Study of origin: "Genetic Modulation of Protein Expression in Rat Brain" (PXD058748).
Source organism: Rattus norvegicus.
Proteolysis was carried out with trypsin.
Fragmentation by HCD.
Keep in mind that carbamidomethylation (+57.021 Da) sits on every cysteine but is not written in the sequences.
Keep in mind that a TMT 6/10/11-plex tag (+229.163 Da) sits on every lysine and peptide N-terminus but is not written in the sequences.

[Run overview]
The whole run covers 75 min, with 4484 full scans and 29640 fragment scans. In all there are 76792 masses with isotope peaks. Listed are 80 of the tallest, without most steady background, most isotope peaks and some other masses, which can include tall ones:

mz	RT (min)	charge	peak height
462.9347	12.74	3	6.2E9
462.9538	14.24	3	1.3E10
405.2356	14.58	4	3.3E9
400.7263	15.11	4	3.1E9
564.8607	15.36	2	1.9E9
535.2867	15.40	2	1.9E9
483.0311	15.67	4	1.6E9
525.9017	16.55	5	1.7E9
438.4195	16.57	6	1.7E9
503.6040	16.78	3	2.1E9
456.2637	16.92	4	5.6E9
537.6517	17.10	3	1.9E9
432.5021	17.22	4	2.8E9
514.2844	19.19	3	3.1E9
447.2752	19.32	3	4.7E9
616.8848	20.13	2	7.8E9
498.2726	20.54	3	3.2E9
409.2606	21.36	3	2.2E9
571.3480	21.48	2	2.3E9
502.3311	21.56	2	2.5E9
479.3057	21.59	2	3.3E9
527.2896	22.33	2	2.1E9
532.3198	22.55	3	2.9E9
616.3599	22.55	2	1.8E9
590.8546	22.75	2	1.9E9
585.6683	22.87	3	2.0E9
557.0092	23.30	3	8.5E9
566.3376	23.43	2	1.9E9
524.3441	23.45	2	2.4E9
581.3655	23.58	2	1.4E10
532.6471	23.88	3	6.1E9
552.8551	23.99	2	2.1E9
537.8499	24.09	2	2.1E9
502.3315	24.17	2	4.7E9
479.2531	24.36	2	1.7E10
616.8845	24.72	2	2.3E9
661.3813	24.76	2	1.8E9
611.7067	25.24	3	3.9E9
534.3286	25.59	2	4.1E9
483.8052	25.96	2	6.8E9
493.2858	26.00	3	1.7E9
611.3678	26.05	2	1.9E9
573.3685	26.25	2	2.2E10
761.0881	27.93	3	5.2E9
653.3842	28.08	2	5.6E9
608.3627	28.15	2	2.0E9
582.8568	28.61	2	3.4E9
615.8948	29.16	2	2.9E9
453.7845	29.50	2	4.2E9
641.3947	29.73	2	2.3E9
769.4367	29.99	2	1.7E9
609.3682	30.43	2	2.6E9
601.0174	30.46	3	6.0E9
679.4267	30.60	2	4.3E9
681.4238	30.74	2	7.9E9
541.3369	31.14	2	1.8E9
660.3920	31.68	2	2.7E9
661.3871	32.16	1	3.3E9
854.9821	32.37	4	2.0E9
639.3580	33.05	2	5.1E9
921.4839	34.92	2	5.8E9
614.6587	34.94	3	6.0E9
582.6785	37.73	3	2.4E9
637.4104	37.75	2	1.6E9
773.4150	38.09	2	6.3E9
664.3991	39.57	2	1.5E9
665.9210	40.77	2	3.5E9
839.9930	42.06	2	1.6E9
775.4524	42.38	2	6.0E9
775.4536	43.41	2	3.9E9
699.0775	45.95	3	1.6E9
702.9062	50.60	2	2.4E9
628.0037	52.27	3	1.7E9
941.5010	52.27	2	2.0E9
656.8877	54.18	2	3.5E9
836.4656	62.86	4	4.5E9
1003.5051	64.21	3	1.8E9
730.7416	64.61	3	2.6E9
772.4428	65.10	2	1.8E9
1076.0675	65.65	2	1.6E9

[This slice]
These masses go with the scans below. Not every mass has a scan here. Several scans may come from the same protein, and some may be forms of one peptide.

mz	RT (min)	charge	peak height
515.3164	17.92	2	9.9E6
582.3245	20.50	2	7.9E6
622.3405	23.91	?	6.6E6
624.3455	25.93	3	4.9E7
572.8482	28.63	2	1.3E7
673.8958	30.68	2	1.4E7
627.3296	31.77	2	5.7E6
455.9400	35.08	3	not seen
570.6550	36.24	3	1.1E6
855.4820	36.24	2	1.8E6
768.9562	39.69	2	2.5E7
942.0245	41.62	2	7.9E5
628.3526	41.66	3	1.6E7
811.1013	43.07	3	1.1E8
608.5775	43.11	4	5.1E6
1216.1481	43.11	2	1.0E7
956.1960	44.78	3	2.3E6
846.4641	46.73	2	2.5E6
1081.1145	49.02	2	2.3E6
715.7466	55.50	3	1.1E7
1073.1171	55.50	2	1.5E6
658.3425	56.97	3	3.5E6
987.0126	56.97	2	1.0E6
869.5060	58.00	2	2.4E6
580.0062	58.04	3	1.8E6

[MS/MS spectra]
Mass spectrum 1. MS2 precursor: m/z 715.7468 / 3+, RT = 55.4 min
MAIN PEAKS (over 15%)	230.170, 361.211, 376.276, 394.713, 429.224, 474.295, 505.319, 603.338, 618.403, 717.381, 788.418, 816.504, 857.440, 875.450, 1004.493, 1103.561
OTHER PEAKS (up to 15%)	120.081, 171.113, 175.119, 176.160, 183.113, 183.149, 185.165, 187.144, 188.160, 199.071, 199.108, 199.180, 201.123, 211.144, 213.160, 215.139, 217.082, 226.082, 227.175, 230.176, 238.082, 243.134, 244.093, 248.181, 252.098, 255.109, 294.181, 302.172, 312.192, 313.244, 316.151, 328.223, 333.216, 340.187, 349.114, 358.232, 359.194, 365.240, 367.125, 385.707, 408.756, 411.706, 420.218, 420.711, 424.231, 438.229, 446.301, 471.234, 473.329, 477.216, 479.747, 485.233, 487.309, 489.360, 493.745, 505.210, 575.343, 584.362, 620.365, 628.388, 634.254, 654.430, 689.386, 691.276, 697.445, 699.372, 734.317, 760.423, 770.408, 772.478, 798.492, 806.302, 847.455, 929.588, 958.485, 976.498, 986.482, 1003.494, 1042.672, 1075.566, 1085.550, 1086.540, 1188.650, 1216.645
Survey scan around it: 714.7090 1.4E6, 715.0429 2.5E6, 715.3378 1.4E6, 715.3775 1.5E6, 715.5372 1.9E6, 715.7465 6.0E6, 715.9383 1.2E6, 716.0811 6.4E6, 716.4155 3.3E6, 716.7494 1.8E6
Annotated peaks:
- 376.276: y1
- 505.319: y2
- 618.403: y3
- 358.232: y4(2+)
- 816.504: y5
- 408.756: y5(2+)
- 929.588: y6
- 1042.672: y7
- 361.211: b1
- 474.295: b2
- 603.338: b3
- 717.381: b4
- 788.418: b5
- 875.450: b6
- 1004.493: b7
- 1103.561: b8
- 1216.645: b9
- 487.309: y2-18
- 697.445: y4-18
- 798.492: y5-18
- 699.372: b4-18
- 770.408: b5-18
- 857.440: b6-18
- 986.482: b7-18
- 1085.550: b8-18
- 1086.540: b8-17
- 333.216: a1
- 446.301: a2
- 575.343: a3
- 689.386: a4
- 760.423: a5
- 847.455: a6
- 976.498: a7
- 1075.566: a8
- 1188.650: a9
- 171.113: int. TP-28
- 183.149: int. PL-28
- 185.165: int. VL-28
- 187.144: int. IT-28
- 199.071: int. SE-18
- 199.108: int. TP
- 199.180: int. LI-28
- 211.144: int. PL
- 213.160: int. VL
- 215.139: int. IT
- 217.082: int. SE
- 226.082: int. EN-18
- 227.175: int. LI
- 243.134: int. IE
- 244.093: int. EN
- 294.181: int. ITP-18
- 312.192: int. ITP
- 316.151: int. SEV
- 328.223: int. LIT
- 340.187: int. PLE
- 230.170: whole tag
Best hit: MIENASEVLITPLEK [near certain]

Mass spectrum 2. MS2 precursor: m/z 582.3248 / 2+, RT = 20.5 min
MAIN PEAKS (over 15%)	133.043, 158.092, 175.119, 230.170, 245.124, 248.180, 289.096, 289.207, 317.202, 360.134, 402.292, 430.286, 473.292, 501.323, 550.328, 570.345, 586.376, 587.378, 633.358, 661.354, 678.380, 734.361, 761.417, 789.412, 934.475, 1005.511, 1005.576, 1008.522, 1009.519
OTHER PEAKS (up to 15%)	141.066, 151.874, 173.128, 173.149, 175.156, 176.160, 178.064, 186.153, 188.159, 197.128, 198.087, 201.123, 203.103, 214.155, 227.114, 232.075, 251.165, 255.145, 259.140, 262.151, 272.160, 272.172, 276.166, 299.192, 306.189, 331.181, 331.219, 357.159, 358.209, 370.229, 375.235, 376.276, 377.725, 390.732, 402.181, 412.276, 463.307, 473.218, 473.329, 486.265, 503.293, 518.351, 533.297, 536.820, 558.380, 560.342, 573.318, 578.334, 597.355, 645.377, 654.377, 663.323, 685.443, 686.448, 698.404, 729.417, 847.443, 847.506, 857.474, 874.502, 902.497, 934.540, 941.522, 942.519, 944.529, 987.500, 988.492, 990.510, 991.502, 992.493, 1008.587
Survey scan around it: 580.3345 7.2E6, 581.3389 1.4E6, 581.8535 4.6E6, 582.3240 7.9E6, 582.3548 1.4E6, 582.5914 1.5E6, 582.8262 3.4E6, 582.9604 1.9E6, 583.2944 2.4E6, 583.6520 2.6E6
Annotated peaks:
- 175.119: y1
- 262.151: y2
- 375.235: y3
- 503.293: y4
- 663.323: y5
- 734.361: y6
- 847.443: y7
- 317.202: b1
- 430.286: b2
- 501.323: b3
- 661.354: b4
- 789.412: b5
- 902.497: b6
- 158.092: y1-17
- 245.124: y2-17
- 358.209: y3-17
- 486.265: y4-17
- 412.276: b2-18
- 289.207: a1
- 402.292: a2
- 473.329: a3
- 633.358: a4
- 761.417: a5
- 874.502: a6
- 573.318: parent-18(2+)
- 360.134: int. ACQ
- 402.181: int. CQL
- 473.218: int. IACQ
- 133.043: imm. C(cam)
- 230.170: whole tag
Best hit: SIACQLSR [near certain]

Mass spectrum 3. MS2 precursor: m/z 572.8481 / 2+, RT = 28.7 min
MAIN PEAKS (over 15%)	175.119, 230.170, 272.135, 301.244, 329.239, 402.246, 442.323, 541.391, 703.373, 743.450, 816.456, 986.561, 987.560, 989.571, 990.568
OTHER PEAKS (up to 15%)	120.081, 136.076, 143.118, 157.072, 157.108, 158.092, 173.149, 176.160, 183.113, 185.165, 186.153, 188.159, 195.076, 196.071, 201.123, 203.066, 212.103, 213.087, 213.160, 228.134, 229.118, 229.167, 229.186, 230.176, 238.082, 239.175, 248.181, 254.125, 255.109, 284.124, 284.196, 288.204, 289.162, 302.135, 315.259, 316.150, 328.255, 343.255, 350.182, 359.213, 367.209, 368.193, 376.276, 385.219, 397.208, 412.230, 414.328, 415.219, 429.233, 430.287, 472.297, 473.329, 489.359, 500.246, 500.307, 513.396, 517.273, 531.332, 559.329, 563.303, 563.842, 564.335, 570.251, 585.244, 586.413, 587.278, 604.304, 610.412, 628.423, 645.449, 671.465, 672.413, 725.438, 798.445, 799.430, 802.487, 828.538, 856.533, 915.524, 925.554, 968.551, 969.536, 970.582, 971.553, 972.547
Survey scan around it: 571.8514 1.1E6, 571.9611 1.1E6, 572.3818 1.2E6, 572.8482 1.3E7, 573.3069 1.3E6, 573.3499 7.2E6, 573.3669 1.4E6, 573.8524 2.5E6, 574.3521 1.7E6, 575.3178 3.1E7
Annotated peaks:
- 175.119: y1
- 289.162: y2
- 402.246: y3
- 517.273: y4
- 604.304: y5
- 703.373: y6
- 816.456: y7
- 329.239: b1
- 442.323: b2
- 541.391: b3
- 628.423: b4
- 743.450: b5
- 856.533: b6
- 970.582: b7
- 157.108: y1-18
- 158.092: y1-17
- 272.135: y2-17
- 385.219: y3-17
- 500.246: y4-17
- 587.278: y5-17
- 798.445: y7-18
- 799.430: y7-17
- 610.412: b4-18
- 725.438: b5-18
- 301.244: a1
- 414.328: a2
- 513.396: a3
- 828.538: a6
- 563.842: parent-18(2+)
- 564.335: parent-17(2+)
- 185.165: int. LV-28
- 201.123: int. DL-28
- 203.066: int. SD
- 213.160: int. LV
- 228.134: int. LN
- 229.118: int. DL
- 284.124: int. VSD-18
- 302.135: int. VSD
- 316.150: int. SDL
- 415.219: int. LVSD
- 230.170: whole tag
Best hit: VLVSDLNR [near certain]

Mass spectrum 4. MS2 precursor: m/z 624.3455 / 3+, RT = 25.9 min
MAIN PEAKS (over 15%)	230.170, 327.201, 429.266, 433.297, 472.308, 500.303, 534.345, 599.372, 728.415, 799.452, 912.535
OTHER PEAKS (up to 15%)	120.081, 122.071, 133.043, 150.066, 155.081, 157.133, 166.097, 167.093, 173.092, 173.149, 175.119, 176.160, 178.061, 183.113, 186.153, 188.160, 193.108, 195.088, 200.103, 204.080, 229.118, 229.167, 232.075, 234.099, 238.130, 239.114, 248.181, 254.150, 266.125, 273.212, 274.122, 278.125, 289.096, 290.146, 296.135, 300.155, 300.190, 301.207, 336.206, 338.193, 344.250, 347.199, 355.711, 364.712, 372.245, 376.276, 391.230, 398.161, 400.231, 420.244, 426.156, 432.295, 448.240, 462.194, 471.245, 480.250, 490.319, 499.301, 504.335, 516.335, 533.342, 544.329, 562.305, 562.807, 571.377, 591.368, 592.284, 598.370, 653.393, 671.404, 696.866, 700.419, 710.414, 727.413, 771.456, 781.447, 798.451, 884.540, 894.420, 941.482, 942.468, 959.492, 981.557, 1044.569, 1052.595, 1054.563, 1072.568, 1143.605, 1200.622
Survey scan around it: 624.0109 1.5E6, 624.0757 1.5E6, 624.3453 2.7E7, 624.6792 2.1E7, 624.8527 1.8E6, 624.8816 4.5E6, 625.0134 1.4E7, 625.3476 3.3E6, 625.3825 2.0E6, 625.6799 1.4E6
Annotated peaks:
- 376.276: y1
- 433.297: y2
- 534.345: y3
- 671.404: y4
- 336.206: y4(2+)
- 400.231: y6(2+)
- 959.492: y7
- 480.250: y7(2+)
- 301.207: b1
- 372.245: b2
- 429.266: b3
- 500.303: b4
- 599.372: b5
- 728.415: b6
- 799.452: b7
- 912.535: b8
- 1072.568: b9
- 1143.605: b10
- 1200.622: b11
- 516.335: y3-18
- 653.393: y4-18
- 327.201: y4-18(2+)
- 355.711: y5-18(2+)
- 391.230: y6-18(2+)
- 941.482: y7-18
- 942.468: y7-17
- 471.245: y7-18(2+)
- 781.447: b7-18
- 1054.563: b9-18
- 273.212: a1
- 344.250: a2
- 472.308: a4
- 571.377: a5
- 700.419: a6
- 771.456: a7
- 884.540: a8
- 1044.569: a9
- 167.093: int. GH-28
- 195.088: int. GH
- 200.103: int. AGA
- 204.080: int. CA-28
- 229.118: int. VE
- 232.075: int. CA
- 239.114: int. HT
- 266.125: int. AGH
- 274.122: int. LC
- 278.125: int. GHT-18
- 289.096: int. CAG
- 296.135: int. GHT
- 300.155: int. AVE
- 426.156: int. CAGH
- 133.043: imm. C(cam)
- 230.170: whole tag
Best hit: AAGAVEALCAGHTGK [near certain]

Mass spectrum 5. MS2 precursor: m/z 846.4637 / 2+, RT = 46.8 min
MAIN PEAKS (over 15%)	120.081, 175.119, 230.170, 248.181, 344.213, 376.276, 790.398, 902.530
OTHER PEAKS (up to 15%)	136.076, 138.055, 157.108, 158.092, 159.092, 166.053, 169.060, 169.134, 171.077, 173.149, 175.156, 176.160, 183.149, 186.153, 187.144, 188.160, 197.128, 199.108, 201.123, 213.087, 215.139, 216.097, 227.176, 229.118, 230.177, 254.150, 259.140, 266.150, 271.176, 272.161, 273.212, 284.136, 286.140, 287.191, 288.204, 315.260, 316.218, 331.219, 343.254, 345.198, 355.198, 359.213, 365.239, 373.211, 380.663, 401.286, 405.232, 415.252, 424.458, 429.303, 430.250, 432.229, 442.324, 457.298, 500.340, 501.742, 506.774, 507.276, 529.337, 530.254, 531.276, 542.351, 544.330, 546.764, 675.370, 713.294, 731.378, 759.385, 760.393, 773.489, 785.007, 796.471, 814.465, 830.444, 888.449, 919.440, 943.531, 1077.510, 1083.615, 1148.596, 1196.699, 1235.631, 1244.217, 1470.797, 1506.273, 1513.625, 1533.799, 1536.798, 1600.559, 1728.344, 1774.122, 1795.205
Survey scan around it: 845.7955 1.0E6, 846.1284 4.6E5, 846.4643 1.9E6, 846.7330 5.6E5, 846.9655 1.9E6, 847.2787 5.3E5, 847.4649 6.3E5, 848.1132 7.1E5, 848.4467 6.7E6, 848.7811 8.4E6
Annotated peaks:
- 175.119: y1
- 288.204: y2
- 401.286: y3
- 773.489: y7
- 902.530: y8
- 1148.596: y10
- 1235.631: y11
- 344.213: b1
- 457.298: b2
- 544.330: b3
- 675.370: b4
- 790.398: b5
- 919.440: b6
- 1077.510: b8
- 157.108: y1-18
- 158.092: y1-17
- 271.176: y2-17
- 316.218: a1
- 429.303: a2
- 254.150: int. TGL-18
- 272.161: int. TGL
- 373.211: int. TGLT
- 230.170: whole tag
Best hit: NLSMDETGLTILR [near certain]

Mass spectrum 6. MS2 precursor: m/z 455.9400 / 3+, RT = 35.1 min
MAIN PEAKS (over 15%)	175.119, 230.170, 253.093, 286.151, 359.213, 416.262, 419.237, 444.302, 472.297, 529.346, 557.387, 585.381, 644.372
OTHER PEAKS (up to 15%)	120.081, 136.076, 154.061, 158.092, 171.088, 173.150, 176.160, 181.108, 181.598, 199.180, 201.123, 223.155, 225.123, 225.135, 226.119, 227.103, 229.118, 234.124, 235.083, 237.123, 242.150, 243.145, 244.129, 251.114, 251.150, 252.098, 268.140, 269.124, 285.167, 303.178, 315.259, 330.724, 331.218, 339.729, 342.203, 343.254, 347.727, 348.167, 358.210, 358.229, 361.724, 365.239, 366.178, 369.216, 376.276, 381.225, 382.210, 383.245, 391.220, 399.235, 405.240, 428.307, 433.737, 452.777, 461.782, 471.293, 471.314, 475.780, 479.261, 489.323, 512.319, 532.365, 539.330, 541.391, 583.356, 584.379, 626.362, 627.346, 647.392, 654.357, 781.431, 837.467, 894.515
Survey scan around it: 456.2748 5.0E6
Annotated peaks:
- 175.119: y1
- 303.178: y2
- 416.262: y3
- 529.346: y4
- 644.372: y5
- 781.431: y6
- 391.220: y6(2+)
- 894.515: y7
- 359.213: b1
- 472.297: b2
- 585.381: b3
- 361.724: b4(2+)
- 837.467: b5
- 419.237: b5(2+)
- 475.780: b6(2+)
- 158.092: y1-17
- 285.167: y2-18
- 286.151: y2-17
- 399.235: y3-17
- 512.319: y4-17
- 626.362: y5-18
- 627.346: y5-17
- 382.210: y6-18(2+)
- 331.218: a1
- 444.302: a2
- 557.387: a3
- 201.123: int. DI-28
- 223.155: int. LH-28
- 229.118: int. DI
- 242.150: int. IQ
- 251.150: int. LH
- 253.093: int. HD
- 342.203: int. DII
- 366.178: int. LHD
- 479.261: int. LLHD
- 230.170: whole tag
Best hit: ELLHDIIQR [near certain]

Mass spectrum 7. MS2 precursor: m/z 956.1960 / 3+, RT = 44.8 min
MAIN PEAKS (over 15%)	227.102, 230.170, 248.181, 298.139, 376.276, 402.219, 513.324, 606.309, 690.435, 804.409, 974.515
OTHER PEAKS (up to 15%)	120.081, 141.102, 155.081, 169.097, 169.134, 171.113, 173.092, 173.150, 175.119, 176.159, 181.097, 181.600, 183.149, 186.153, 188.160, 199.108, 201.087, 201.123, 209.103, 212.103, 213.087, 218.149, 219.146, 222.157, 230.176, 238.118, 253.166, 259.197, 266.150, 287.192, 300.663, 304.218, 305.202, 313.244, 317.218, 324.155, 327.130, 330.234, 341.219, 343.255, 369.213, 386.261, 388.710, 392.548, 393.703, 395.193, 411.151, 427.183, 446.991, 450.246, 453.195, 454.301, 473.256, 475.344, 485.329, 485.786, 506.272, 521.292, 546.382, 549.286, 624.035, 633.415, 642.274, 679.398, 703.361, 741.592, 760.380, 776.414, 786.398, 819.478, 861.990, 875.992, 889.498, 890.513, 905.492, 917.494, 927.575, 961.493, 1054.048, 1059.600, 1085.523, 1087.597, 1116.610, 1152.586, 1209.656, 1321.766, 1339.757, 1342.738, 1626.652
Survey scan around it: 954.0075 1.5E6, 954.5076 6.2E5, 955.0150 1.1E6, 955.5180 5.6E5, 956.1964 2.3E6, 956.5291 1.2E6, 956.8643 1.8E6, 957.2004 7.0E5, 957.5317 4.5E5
Annotated peaks:
- 376.276: y1
- 475.344: y2
- 546.382: y3
- 633.415: y4
- 690.435: y5
- 819.478: y6
- 890.513: y7
- 1116.610: y9
- 287.192: b1
- 402.219: b2
- 549.286: b3
- 606.309: b4
- 703.361: b5
- 804.409: b6
- 917.494: b7
- 974.515: b8
- 1087.597: b9
- 875.992: b15(2+)
- 786.398: b6-18
- 1339.757: b11-17
- 1152.586: b21-17(2+)
- 259.197: a1
- 521.292: a3
- 776.414: a6
- 889.498: a7
- 1059.600: a9
- 266.150: int. PAP
- 298.139: int. APE
- 324.155: int. PEP
- 369.213: int. GPTL
- 395.193: int. PAPE
- 427.183: int. EPEA
- 453.195: int. PEPE
- 120.081: imm. F
- 230.170: whole tag
Best hit: GDFGPTLGLLRPAPEPEAEGSAVK [near certain]

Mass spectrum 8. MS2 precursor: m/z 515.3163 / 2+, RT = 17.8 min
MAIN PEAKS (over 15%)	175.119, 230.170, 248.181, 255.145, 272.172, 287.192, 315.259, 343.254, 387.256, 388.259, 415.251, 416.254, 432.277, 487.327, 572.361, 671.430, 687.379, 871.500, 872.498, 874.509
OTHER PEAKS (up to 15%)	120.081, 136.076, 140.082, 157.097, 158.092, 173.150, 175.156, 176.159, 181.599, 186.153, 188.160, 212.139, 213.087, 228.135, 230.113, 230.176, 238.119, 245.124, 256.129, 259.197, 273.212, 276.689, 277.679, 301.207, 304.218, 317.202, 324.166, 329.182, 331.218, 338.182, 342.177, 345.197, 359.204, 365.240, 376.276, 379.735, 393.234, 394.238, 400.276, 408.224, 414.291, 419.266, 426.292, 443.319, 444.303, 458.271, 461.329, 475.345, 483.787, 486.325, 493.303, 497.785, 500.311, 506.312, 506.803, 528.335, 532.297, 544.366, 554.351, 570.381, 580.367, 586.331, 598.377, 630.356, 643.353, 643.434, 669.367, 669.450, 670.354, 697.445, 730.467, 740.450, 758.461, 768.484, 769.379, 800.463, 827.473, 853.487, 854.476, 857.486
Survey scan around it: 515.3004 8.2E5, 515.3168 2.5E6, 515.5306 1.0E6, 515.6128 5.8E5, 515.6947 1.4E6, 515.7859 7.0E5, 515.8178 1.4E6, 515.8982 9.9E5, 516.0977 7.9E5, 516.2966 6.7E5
Annotated peaks:
- 175.119: y1
- 272.172: y2
- 359.204: y3
- 458.271: y4
- 586.331: y5
- 687.379: y6
- 343.254: b1
- 444.303: b2
- 572.361: b3
- 671.430: b4
- 758.461: b5
- 158.092: y1-17
- 255.145: y2-17
- 342.177: y3-17
- 669.367: y6-18
- 670.354: y6-17
- 426.292: b2-18
- 554.351: b3-18
- 740.450: b5-18
- 315.259: a1
- 544.366: a3
- 643.434: a4
- 730.467: a5
- 506.312: parent-18(2+)
- 506.803: parent-17(2+)
- 329.182: int. TQV
- 230.170: whole tag
Best hit: LTQVSPR [near certain]

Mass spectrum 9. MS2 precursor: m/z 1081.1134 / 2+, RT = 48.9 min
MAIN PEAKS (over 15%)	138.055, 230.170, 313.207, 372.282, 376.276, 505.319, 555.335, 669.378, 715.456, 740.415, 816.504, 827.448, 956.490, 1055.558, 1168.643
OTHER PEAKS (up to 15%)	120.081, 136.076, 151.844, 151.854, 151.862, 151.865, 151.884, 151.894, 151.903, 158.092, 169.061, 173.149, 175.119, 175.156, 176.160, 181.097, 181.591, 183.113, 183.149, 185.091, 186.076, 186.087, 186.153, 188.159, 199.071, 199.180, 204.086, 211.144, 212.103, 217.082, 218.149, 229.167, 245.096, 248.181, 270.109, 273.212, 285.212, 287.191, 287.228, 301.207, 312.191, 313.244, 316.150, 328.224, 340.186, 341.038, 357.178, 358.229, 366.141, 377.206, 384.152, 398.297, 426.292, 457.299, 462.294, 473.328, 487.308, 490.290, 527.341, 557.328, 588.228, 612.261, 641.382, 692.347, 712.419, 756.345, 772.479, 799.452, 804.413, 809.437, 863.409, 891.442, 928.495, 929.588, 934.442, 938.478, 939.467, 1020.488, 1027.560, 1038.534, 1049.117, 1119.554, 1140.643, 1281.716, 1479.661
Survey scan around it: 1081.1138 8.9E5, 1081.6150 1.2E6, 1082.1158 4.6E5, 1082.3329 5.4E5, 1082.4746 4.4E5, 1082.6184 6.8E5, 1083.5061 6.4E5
Relative to scan 1, this peptide measures about 15.99 Da heavier. Recurring here: scan 1's y1, y2, y5 and y6. Shifted by that mass: that scan's b1 to 377.206, b2 to 490.290, b5 to 804.413, b6 to 891.442, b7 to 1020.488.
Annotated peaks:
- 376.276: y1
- 505.319: y2
- 715.456: y4
- 816.504: y5
- 929.588: y6
- 377.206: b1
- 490.290: b2
- 804.413: b5
- 891.442: b6
- 1020.488: b7
- 1119.554: b8
- 487.308: y2-18
- 426.292: b2-64
- 555.335: b3-64
- 669.378: b4-64
- 740.415: b5-64
- 827.448: b6-64
- 956.490: b7-64
- 1055.558: b8-64
- 1168.643: b9-64
- 462.294: a2
- 1049.117: parent-64(2+)
- 312.191: int. ITP
- 316.150: int. SEV
- 328.224: int. LIT
- 340.186: int. PLE
- 357.178: int. IEN
- 230.170: whole tag
Best hit: M[+15.9949]IENASEVLITPLEK [near certain]

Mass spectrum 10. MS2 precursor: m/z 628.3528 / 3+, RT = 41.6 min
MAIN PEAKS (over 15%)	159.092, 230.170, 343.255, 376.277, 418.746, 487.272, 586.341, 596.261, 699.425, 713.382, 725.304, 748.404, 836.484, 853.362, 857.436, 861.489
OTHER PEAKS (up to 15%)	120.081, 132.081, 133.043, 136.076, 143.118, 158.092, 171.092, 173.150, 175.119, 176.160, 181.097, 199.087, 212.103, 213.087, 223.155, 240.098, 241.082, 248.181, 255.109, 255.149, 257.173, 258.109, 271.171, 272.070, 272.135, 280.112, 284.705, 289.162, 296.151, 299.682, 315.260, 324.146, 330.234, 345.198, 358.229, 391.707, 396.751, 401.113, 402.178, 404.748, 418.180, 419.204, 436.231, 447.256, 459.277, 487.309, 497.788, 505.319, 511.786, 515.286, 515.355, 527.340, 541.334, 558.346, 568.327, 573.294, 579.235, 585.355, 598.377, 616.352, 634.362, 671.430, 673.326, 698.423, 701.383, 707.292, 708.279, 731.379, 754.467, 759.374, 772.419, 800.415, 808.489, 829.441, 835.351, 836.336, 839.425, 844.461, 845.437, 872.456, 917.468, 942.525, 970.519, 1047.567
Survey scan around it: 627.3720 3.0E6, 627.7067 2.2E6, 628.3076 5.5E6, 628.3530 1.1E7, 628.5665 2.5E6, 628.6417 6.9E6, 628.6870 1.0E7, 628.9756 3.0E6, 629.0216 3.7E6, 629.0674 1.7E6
Annotated peaks:
- 376.277: y1
- 505.319: y2
- 634.362: y3
- 748.404: y4
- 861.489: y5
- 1047.567: y6
- 358.229: b1
- 487.272: b2
- 586.341: b3
- 699.425: b4
- 836.484: b5
- 418.746: b5(2+)
- 511.786: b6(2+)
- 568.327: b7(2+)
- 487.309: y2-18
- 616.352: y3-18
- 731.379: y4-17
- 844.461: y5-17
- 515.286: y6-18(2+)
- 330.234: a1
- 459.277: a2
- 558.346: a3
- 671.430: a4
- 808.489: a5
- 296.151: int. HW-28
- 324.146: int. HW
- 159.092: imm. W
- 230.170: whole tag
Best hit: QEVLHWLNEEK [near certain]

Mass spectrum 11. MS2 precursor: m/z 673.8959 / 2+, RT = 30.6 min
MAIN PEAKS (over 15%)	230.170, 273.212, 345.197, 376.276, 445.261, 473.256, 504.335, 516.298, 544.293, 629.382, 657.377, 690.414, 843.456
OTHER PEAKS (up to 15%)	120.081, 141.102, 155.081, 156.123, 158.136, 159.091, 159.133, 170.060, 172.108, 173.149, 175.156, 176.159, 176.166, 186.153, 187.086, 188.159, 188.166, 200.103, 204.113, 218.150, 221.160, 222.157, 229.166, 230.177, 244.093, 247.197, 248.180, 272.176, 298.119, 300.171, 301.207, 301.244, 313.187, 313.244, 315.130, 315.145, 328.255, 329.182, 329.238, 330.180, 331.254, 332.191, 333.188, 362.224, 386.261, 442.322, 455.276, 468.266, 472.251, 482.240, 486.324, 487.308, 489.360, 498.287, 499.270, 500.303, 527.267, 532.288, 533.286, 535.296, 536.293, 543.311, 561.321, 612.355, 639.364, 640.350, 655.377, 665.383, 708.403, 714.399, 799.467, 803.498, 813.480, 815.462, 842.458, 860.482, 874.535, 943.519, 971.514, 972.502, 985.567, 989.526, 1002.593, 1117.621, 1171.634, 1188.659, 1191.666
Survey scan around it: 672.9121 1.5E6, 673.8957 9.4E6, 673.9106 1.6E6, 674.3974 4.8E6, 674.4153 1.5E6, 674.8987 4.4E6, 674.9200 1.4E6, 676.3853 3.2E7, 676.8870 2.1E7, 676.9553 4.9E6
Annotated peaks:
- 376.276: y1
- 504.335: y2
- 690.414: y3
- 803.498: y4
- 874.535: y5
- 1002.593: y6
- 345.197: b1
- 473.256: b2
- 544.293: b3
- 657.377: b4
- 843.456: b5
- 971.514: b6
- 486.324: y2-18
- 487.308: y2-17
- 985.567: y6-17
- 527.267: b3-17
- 639.364: b4-18
- 640.350: b4-17
- 445.261: a2
- 516.298: a3
- 629.382: a4
- 815.462: a5
- 943.519: a6
- 665.383: parent-17(2+)
- 172.108: int. QA-28
- 200.103: int. QA
- 272.176: int. LW-28
- 300.171: int. LW
- 313.187: int. QAL
- 315.145: int. WQ
- 499.270: int. QALW
- 159.091: imm. W
- 230.170: whole tag
Best hit: DQALWQK [near certain]

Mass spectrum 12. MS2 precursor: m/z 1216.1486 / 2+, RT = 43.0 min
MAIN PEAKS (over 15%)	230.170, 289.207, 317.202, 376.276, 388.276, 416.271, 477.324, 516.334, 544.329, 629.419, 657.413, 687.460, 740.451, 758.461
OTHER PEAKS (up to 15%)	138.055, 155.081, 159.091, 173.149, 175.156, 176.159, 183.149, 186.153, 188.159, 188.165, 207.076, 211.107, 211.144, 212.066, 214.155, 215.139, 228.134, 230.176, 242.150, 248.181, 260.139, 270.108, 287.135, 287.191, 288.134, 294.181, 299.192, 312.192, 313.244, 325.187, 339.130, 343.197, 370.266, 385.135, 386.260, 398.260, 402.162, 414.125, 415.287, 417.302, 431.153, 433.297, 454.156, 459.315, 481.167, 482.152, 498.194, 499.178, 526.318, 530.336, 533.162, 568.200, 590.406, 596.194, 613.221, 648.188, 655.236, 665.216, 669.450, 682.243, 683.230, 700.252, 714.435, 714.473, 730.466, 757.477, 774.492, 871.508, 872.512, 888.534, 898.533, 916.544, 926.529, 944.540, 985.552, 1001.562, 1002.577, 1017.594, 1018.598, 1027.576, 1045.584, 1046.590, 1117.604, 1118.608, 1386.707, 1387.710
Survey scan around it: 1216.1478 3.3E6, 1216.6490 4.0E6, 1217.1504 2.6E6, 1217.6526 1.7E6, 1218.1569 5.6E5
Annotated peaks:
- 376.276: y1
- 477.324: y2
- 590.406: y3
- 687.460: y4
- 774.492: y5
- 888.534: y6
- 1002.577: y7
- 1117.604: y8
- 1386.707: y11
- 317.202: b1
- 416.271: b2
- 544.329: b3
- 657.413: b4
- 758.461: b5
- 944.540: b6
- 1045.584: b7
- 459.315: y2-18
- 669.450: y4-18
- 871.508: y6-17
- 985.552: y7-17
- 398.260: b2-18
- 526.318: b3-18
- 740.451: b5-18
- 926.529: b6-18
- 1027.576: b7-18
- 289.207: a1
- 388.276: a2
- 516.334: a3
- 629.419: a4
- 730.466: a5
- 916.544: a6
- 1017.594: a7
- 155.081: int. PG
- 183.149: int. PI-28
- 211.144: int. PI
- 214.155: int. QL-28
- 215.139: int. LT
- 228.134: int. VQ
- 242.150: int. QL
- 260.139: int. TW-28
- 270.108: int. PGD
- 288.134: int. TW
- 294.181: int. PIT-18
- 312.192: int. PIT
- 325.187: int. QLT-18
- 343.197: int. QLT
- 385.135: int. PGDD
- 431.153: int. DNNS
- 499.178: int. PGDDN
- 613.221: int. PGDDNN
- 159.091: imm. W
- 230.170: whole tag
- 1018.598: a7 iso1
- 1046.590: b7 iso1
- 1118.608: y8 iso1
- 1387.710: y11 iso1
Best hit: SVQLTWTPGDDNNSPITK [near certain]

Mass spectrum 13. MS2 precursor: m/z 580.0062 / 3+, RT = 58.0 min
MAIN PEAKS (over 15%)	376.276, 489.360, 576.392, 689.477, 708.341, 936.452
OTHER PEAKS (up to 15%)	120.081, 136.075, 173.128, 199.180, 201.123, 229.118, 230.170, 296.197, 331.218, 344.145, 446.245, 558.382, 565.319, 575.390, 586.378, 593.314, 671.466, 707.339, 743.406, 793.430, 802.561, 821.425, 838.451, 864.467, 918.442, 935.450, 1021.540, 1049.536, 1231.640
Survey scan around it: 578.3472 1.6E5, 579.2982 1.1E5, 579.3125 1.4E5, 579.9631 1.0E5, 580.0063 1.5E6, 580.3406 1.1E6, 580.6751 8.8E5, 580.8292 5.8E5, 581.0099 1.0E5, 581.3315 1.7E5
Annotated peaks:
- 376.276: y1
- 489.360: y2
- 576.392: y3
- 689.477: y4
- 802.561: y5
- 331.218: b1
- 446.245: b2
- 593.314: b3
- 708.341: b4
- 821.425: b5
- 936.452: b6
- 1049.536: b7
- 558.382: y3-18
- 671.466: y4-18
- 918.442: b6-18
- 1231.640: b9-18
- 565.319: a3
- 793.430: a5
- 1021.540: a7
- 173.128: int. IS-28
- 201.123: int. IS
- 229.118: int. DL
- 344.145: int. DLD
- 120.081: imm. F
- 230.170: whole tag
Best hit: TDFDLDIISLK [near certain]

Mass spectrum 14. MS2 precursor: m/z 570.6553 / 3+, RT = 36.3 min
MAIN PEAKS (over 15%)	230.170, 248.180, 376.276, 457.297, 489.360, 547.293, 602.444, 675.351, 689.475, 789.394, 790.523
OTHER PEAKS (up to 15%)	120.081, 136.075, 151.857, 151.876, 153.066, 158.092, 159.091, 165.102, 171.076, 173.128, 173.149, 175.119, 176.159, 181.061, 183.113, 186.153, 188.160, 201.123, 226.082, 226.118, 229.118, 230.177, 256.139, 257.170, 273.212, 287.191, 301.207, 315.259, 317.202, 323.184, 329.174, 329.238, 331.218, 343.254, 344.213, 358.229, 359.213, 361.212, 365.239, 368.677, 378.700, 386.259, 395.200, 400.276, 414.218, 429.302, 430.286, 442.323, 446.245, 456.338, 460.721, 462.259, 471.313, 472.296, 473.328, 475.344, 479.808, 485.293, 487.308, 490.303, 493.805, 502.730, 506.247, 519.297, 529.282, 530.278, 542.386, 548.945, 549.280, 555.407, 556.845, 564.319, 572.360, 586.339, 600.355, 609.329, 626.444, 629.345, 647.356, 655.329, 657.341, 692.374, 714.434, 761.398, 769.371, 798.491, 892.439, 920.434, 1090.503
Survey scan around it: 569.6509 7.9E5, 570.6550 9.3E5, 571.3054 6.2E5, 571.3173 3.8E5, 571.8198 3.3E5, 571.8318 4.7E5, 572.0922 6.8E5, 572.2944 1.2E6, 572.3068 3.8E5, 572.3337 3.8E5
Annotated peaks:
- 376.276: y1
- 489.360: y2
- 602.444: y3
- 689.475: y4
- 790.523: y5
- 359.213: b1
- 446.245: b2
- 547.293: b3
- 675.351: b4
- 789.394: b5
- 920.434: b6
- 529.282: b3-18
- 657.341: b4-18
- 1090.503: b8-18
- 331.218: a1
- 519.297: a3
- 647.356: a4
- 761.398: a5
- 892.439: a6
- 173.128: int. SL-28
- 183.113: int. SL-18
- 201.123: int. SL
- 230.170: whole tag
Best hit: ESTQNMTSLLK [near certain]

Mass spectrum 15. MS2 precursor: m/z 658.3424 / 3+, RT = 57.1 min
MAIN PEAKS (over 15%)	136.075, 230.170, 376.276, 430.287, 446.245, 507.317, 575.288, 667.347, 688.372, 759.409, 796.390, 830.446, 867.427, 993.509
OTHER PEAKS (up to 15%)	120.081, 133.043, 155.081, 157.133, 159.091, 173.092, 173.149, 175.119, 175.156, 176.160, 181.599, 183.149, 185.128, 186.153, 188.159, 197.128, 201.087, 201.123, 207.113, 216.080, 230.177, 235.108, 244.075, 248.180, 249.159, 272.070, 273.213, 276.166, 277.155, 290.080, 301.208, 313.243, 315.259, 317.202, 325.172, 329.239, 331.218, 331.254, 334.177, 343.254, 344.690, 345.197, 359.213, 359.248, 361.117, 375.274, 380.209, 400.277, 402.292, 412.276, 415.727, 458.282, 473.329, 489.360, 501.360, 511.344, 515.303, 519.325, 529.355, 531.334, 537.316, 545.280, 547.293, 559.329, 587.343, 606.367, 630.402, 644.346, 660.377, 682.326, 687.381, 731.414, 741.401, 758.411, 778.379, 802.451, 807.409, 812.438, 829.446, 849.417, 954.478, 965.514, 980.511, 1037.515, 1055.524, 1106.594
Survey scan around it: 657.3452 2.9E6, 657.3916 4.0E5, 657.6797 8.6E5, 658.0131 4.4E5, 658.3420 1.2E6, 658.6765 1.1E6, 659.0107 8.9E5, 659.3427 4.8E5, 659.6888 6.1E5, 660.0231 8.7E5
Annotated peaks:
- 376.276: y1
- 507.317: y2
- 667.347: y3
- 334.177: y3(2+)
- 796.390: y4
- 867.427: y5
- 980.511: y6
- 331.218: b1
- 446.245: b2
- 575.288: b3
- 688.372: b4
- 759.409: b5
- 830.446: b6
- 993.509: b7
- 1106.594: b8
- 359.248: y1-17
- 778.379: y4-18
- 849.417: y5-18
- 741.401: b5-18
- 812.438: b6-18
- 547.293: a3
- 660.377: a4
- 731.414: a5
- 802.451: a6
- 965.514: a7
- 157.133: int. IA-28
- 173.092: int. AE-28
- 185.128: int. IA
- 201.087: int. AE
- 207.113: int. AY-28
- 235.108: int. AY
- 249.159: int. YL-28
- 272.070: int. EC-18
- 277.155: int. YL
- 290.080: int. EC
- 361.117: int. AEC
- 133.043: imm. C(cam)
- 136.075: imm. Y
- 230.170: whole tag
Best hit: TDEIAAYLAECMK [near certain]

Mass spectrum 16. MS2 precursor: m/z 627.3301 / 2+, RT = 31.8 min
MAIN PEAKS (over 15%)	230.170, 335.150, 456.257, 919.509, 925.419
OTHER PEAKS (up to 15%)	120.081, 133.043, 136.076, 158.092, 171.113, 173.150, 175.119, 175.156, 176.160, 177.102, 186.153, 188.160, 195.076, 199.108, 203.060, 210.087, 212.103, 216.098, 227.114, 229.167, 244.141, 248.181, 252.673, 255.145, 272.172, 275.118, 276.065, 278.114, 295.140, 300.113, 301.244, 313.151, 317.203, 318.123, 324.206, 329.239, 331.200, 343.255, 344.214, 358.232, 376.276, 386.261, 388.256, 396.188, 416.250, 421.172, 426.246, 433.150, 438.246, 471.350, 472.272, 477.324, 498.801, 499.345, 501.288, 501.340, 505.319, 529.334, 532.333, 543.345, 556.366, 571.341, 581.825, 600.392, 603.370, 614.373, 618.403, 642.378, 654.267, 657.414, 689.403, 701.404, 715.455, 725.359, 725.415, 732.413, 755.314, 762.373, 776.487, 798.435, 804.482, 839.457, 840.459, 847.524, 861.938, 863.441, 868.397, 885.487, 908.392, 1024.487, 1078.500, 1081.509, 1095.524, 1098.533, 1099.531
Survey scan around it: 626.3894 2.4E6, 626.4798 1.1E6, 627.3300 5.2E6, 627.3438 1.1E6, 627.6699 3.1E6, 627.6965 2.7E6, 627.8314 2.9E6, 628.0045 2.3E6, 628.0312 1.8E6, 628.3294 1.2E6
Annotated peaks:
- 175.119: y1
- 335.150: y2
- 654.267: y5
- 755.314: y6
- 868.397: y7
- 925.419: y8
- 329.239: b1
- 386.261: b2
- 499.345: b3
- 600.392: b4
- 657.414: b5
- 804.482: b6
- 919.509: b7
- 158.092: y1-17
- 318.123: y2-17
- 433.150: y3-17
- 908.392: y8-17
- 301.244: a1
- 471.350: a3
- 776.487: a6
- 171.113: int. GL
- 276.065: int. DC
- 421.172: int. TGFD
- 120.081: imm. F
- 133.043: imm. C(cam)
- 230.170: whole tag
Best hit: VGLTGFDCR [near certain]

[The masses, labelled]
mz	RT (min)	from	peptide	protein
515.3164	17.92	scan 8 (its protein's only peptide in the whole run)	LTQVSPR	Pre-mRNA-splicing factor CWC22 homolog (A0ABK0LKE9) (rests on one peptide)
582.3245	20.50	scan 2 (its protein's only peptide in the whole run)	SIACQLSR	Rars2 (rests on one peptide)
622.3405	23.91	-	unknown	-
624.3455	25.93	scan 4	AAGAVEALCAGHTGK	Ppp6r2
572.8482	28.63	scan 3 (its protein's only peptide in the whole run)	VLVSDLNR	Golga2 (rests on one peptide)
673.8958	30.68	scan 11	DQALWQK	Entpd1
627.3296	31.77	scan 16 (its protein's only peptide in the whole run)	VGLTGFDCR	Zfand5 (rests on one peptide)
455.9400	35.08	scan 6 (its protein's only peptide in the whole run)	ELLHDIIQR	Tnfaip8 (rests on one peptide)
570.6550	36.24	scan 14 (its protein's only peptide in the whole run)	ESTQNMTSLLK	Tnfrsf17 (rests on one peptide)
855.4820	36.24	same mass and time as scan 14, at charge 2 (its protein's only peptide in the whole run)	ESTQNMTSLLK	Tnfrsf17 (rests on one peptide)
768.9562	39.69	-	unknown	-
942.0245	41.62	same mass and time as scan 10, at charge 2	QEVLHWLNEEK	Ppp6r2
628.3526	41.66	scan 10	QEVLHWLNEEK	Ppp6r2
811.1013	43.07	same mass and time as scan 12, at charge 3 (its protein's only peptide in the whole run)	SVQLTWTPGDDNNSPITK	Nrcam (rests on one peptide)
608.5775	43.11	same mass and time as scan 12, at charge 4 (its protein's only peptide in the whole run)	SVQLTWTPGDDNNSPITK	Nrcam (rests on one peptide)
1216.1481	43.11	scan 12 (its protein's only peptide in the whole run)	SVQLTWTPGDDNNSPITK	Nrcam (rests on one peptide)
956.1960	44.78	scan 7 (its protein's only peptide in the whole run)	GDFGPTLGLLRPAPEPEAEGSAVK	Mef2d (rests on one peptide)
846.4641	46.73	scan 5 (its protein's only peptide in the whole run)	NLSMDETGLTILR	Unc13c (rests on one peptide)
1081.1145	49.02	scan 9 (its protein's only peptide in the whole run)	M[+15.9949]IENASEVLITPLEK	Arhgap26 (rests on one peptide)
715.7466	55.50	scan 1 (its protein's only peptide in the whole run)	MIENASEVLITPLEK	Arhgap26 (rests on one peptide)
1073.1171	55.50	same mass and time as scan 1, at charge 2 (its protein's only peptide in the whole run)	MIENASEVLITPLEK	Arhgap26 (rests on one peptide)
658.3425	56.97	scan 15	TDEIAAYLAECMK	Entpd1
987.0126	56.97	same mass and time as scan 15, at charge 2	TDEIAAYLAECMK	Entpd1
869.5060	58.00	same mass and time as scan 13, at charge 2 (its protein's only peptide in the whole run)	TDFDLDIISLK	Grik3 (rests on one peptide)
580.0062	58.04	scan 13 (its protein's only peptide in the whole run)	TDFDLDIISLK	Grik3 (rests on one peptide)

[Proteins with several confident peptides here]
- Scans 4 and 10: 2 peptides of Protein phosphatase 6, regulatory subunit 2 (Ppp6r2, A0A0G2JV49). These scans cover residues 180-190 and 830-844 of its 949 residues.
- Scans 11 and 15: 2 peptides of Ectonucleoside triphosphate diphosphohydrolase 1 (Entpd1, P97687). These scans cover residues 98-110 and 258-264 of its 511 residues.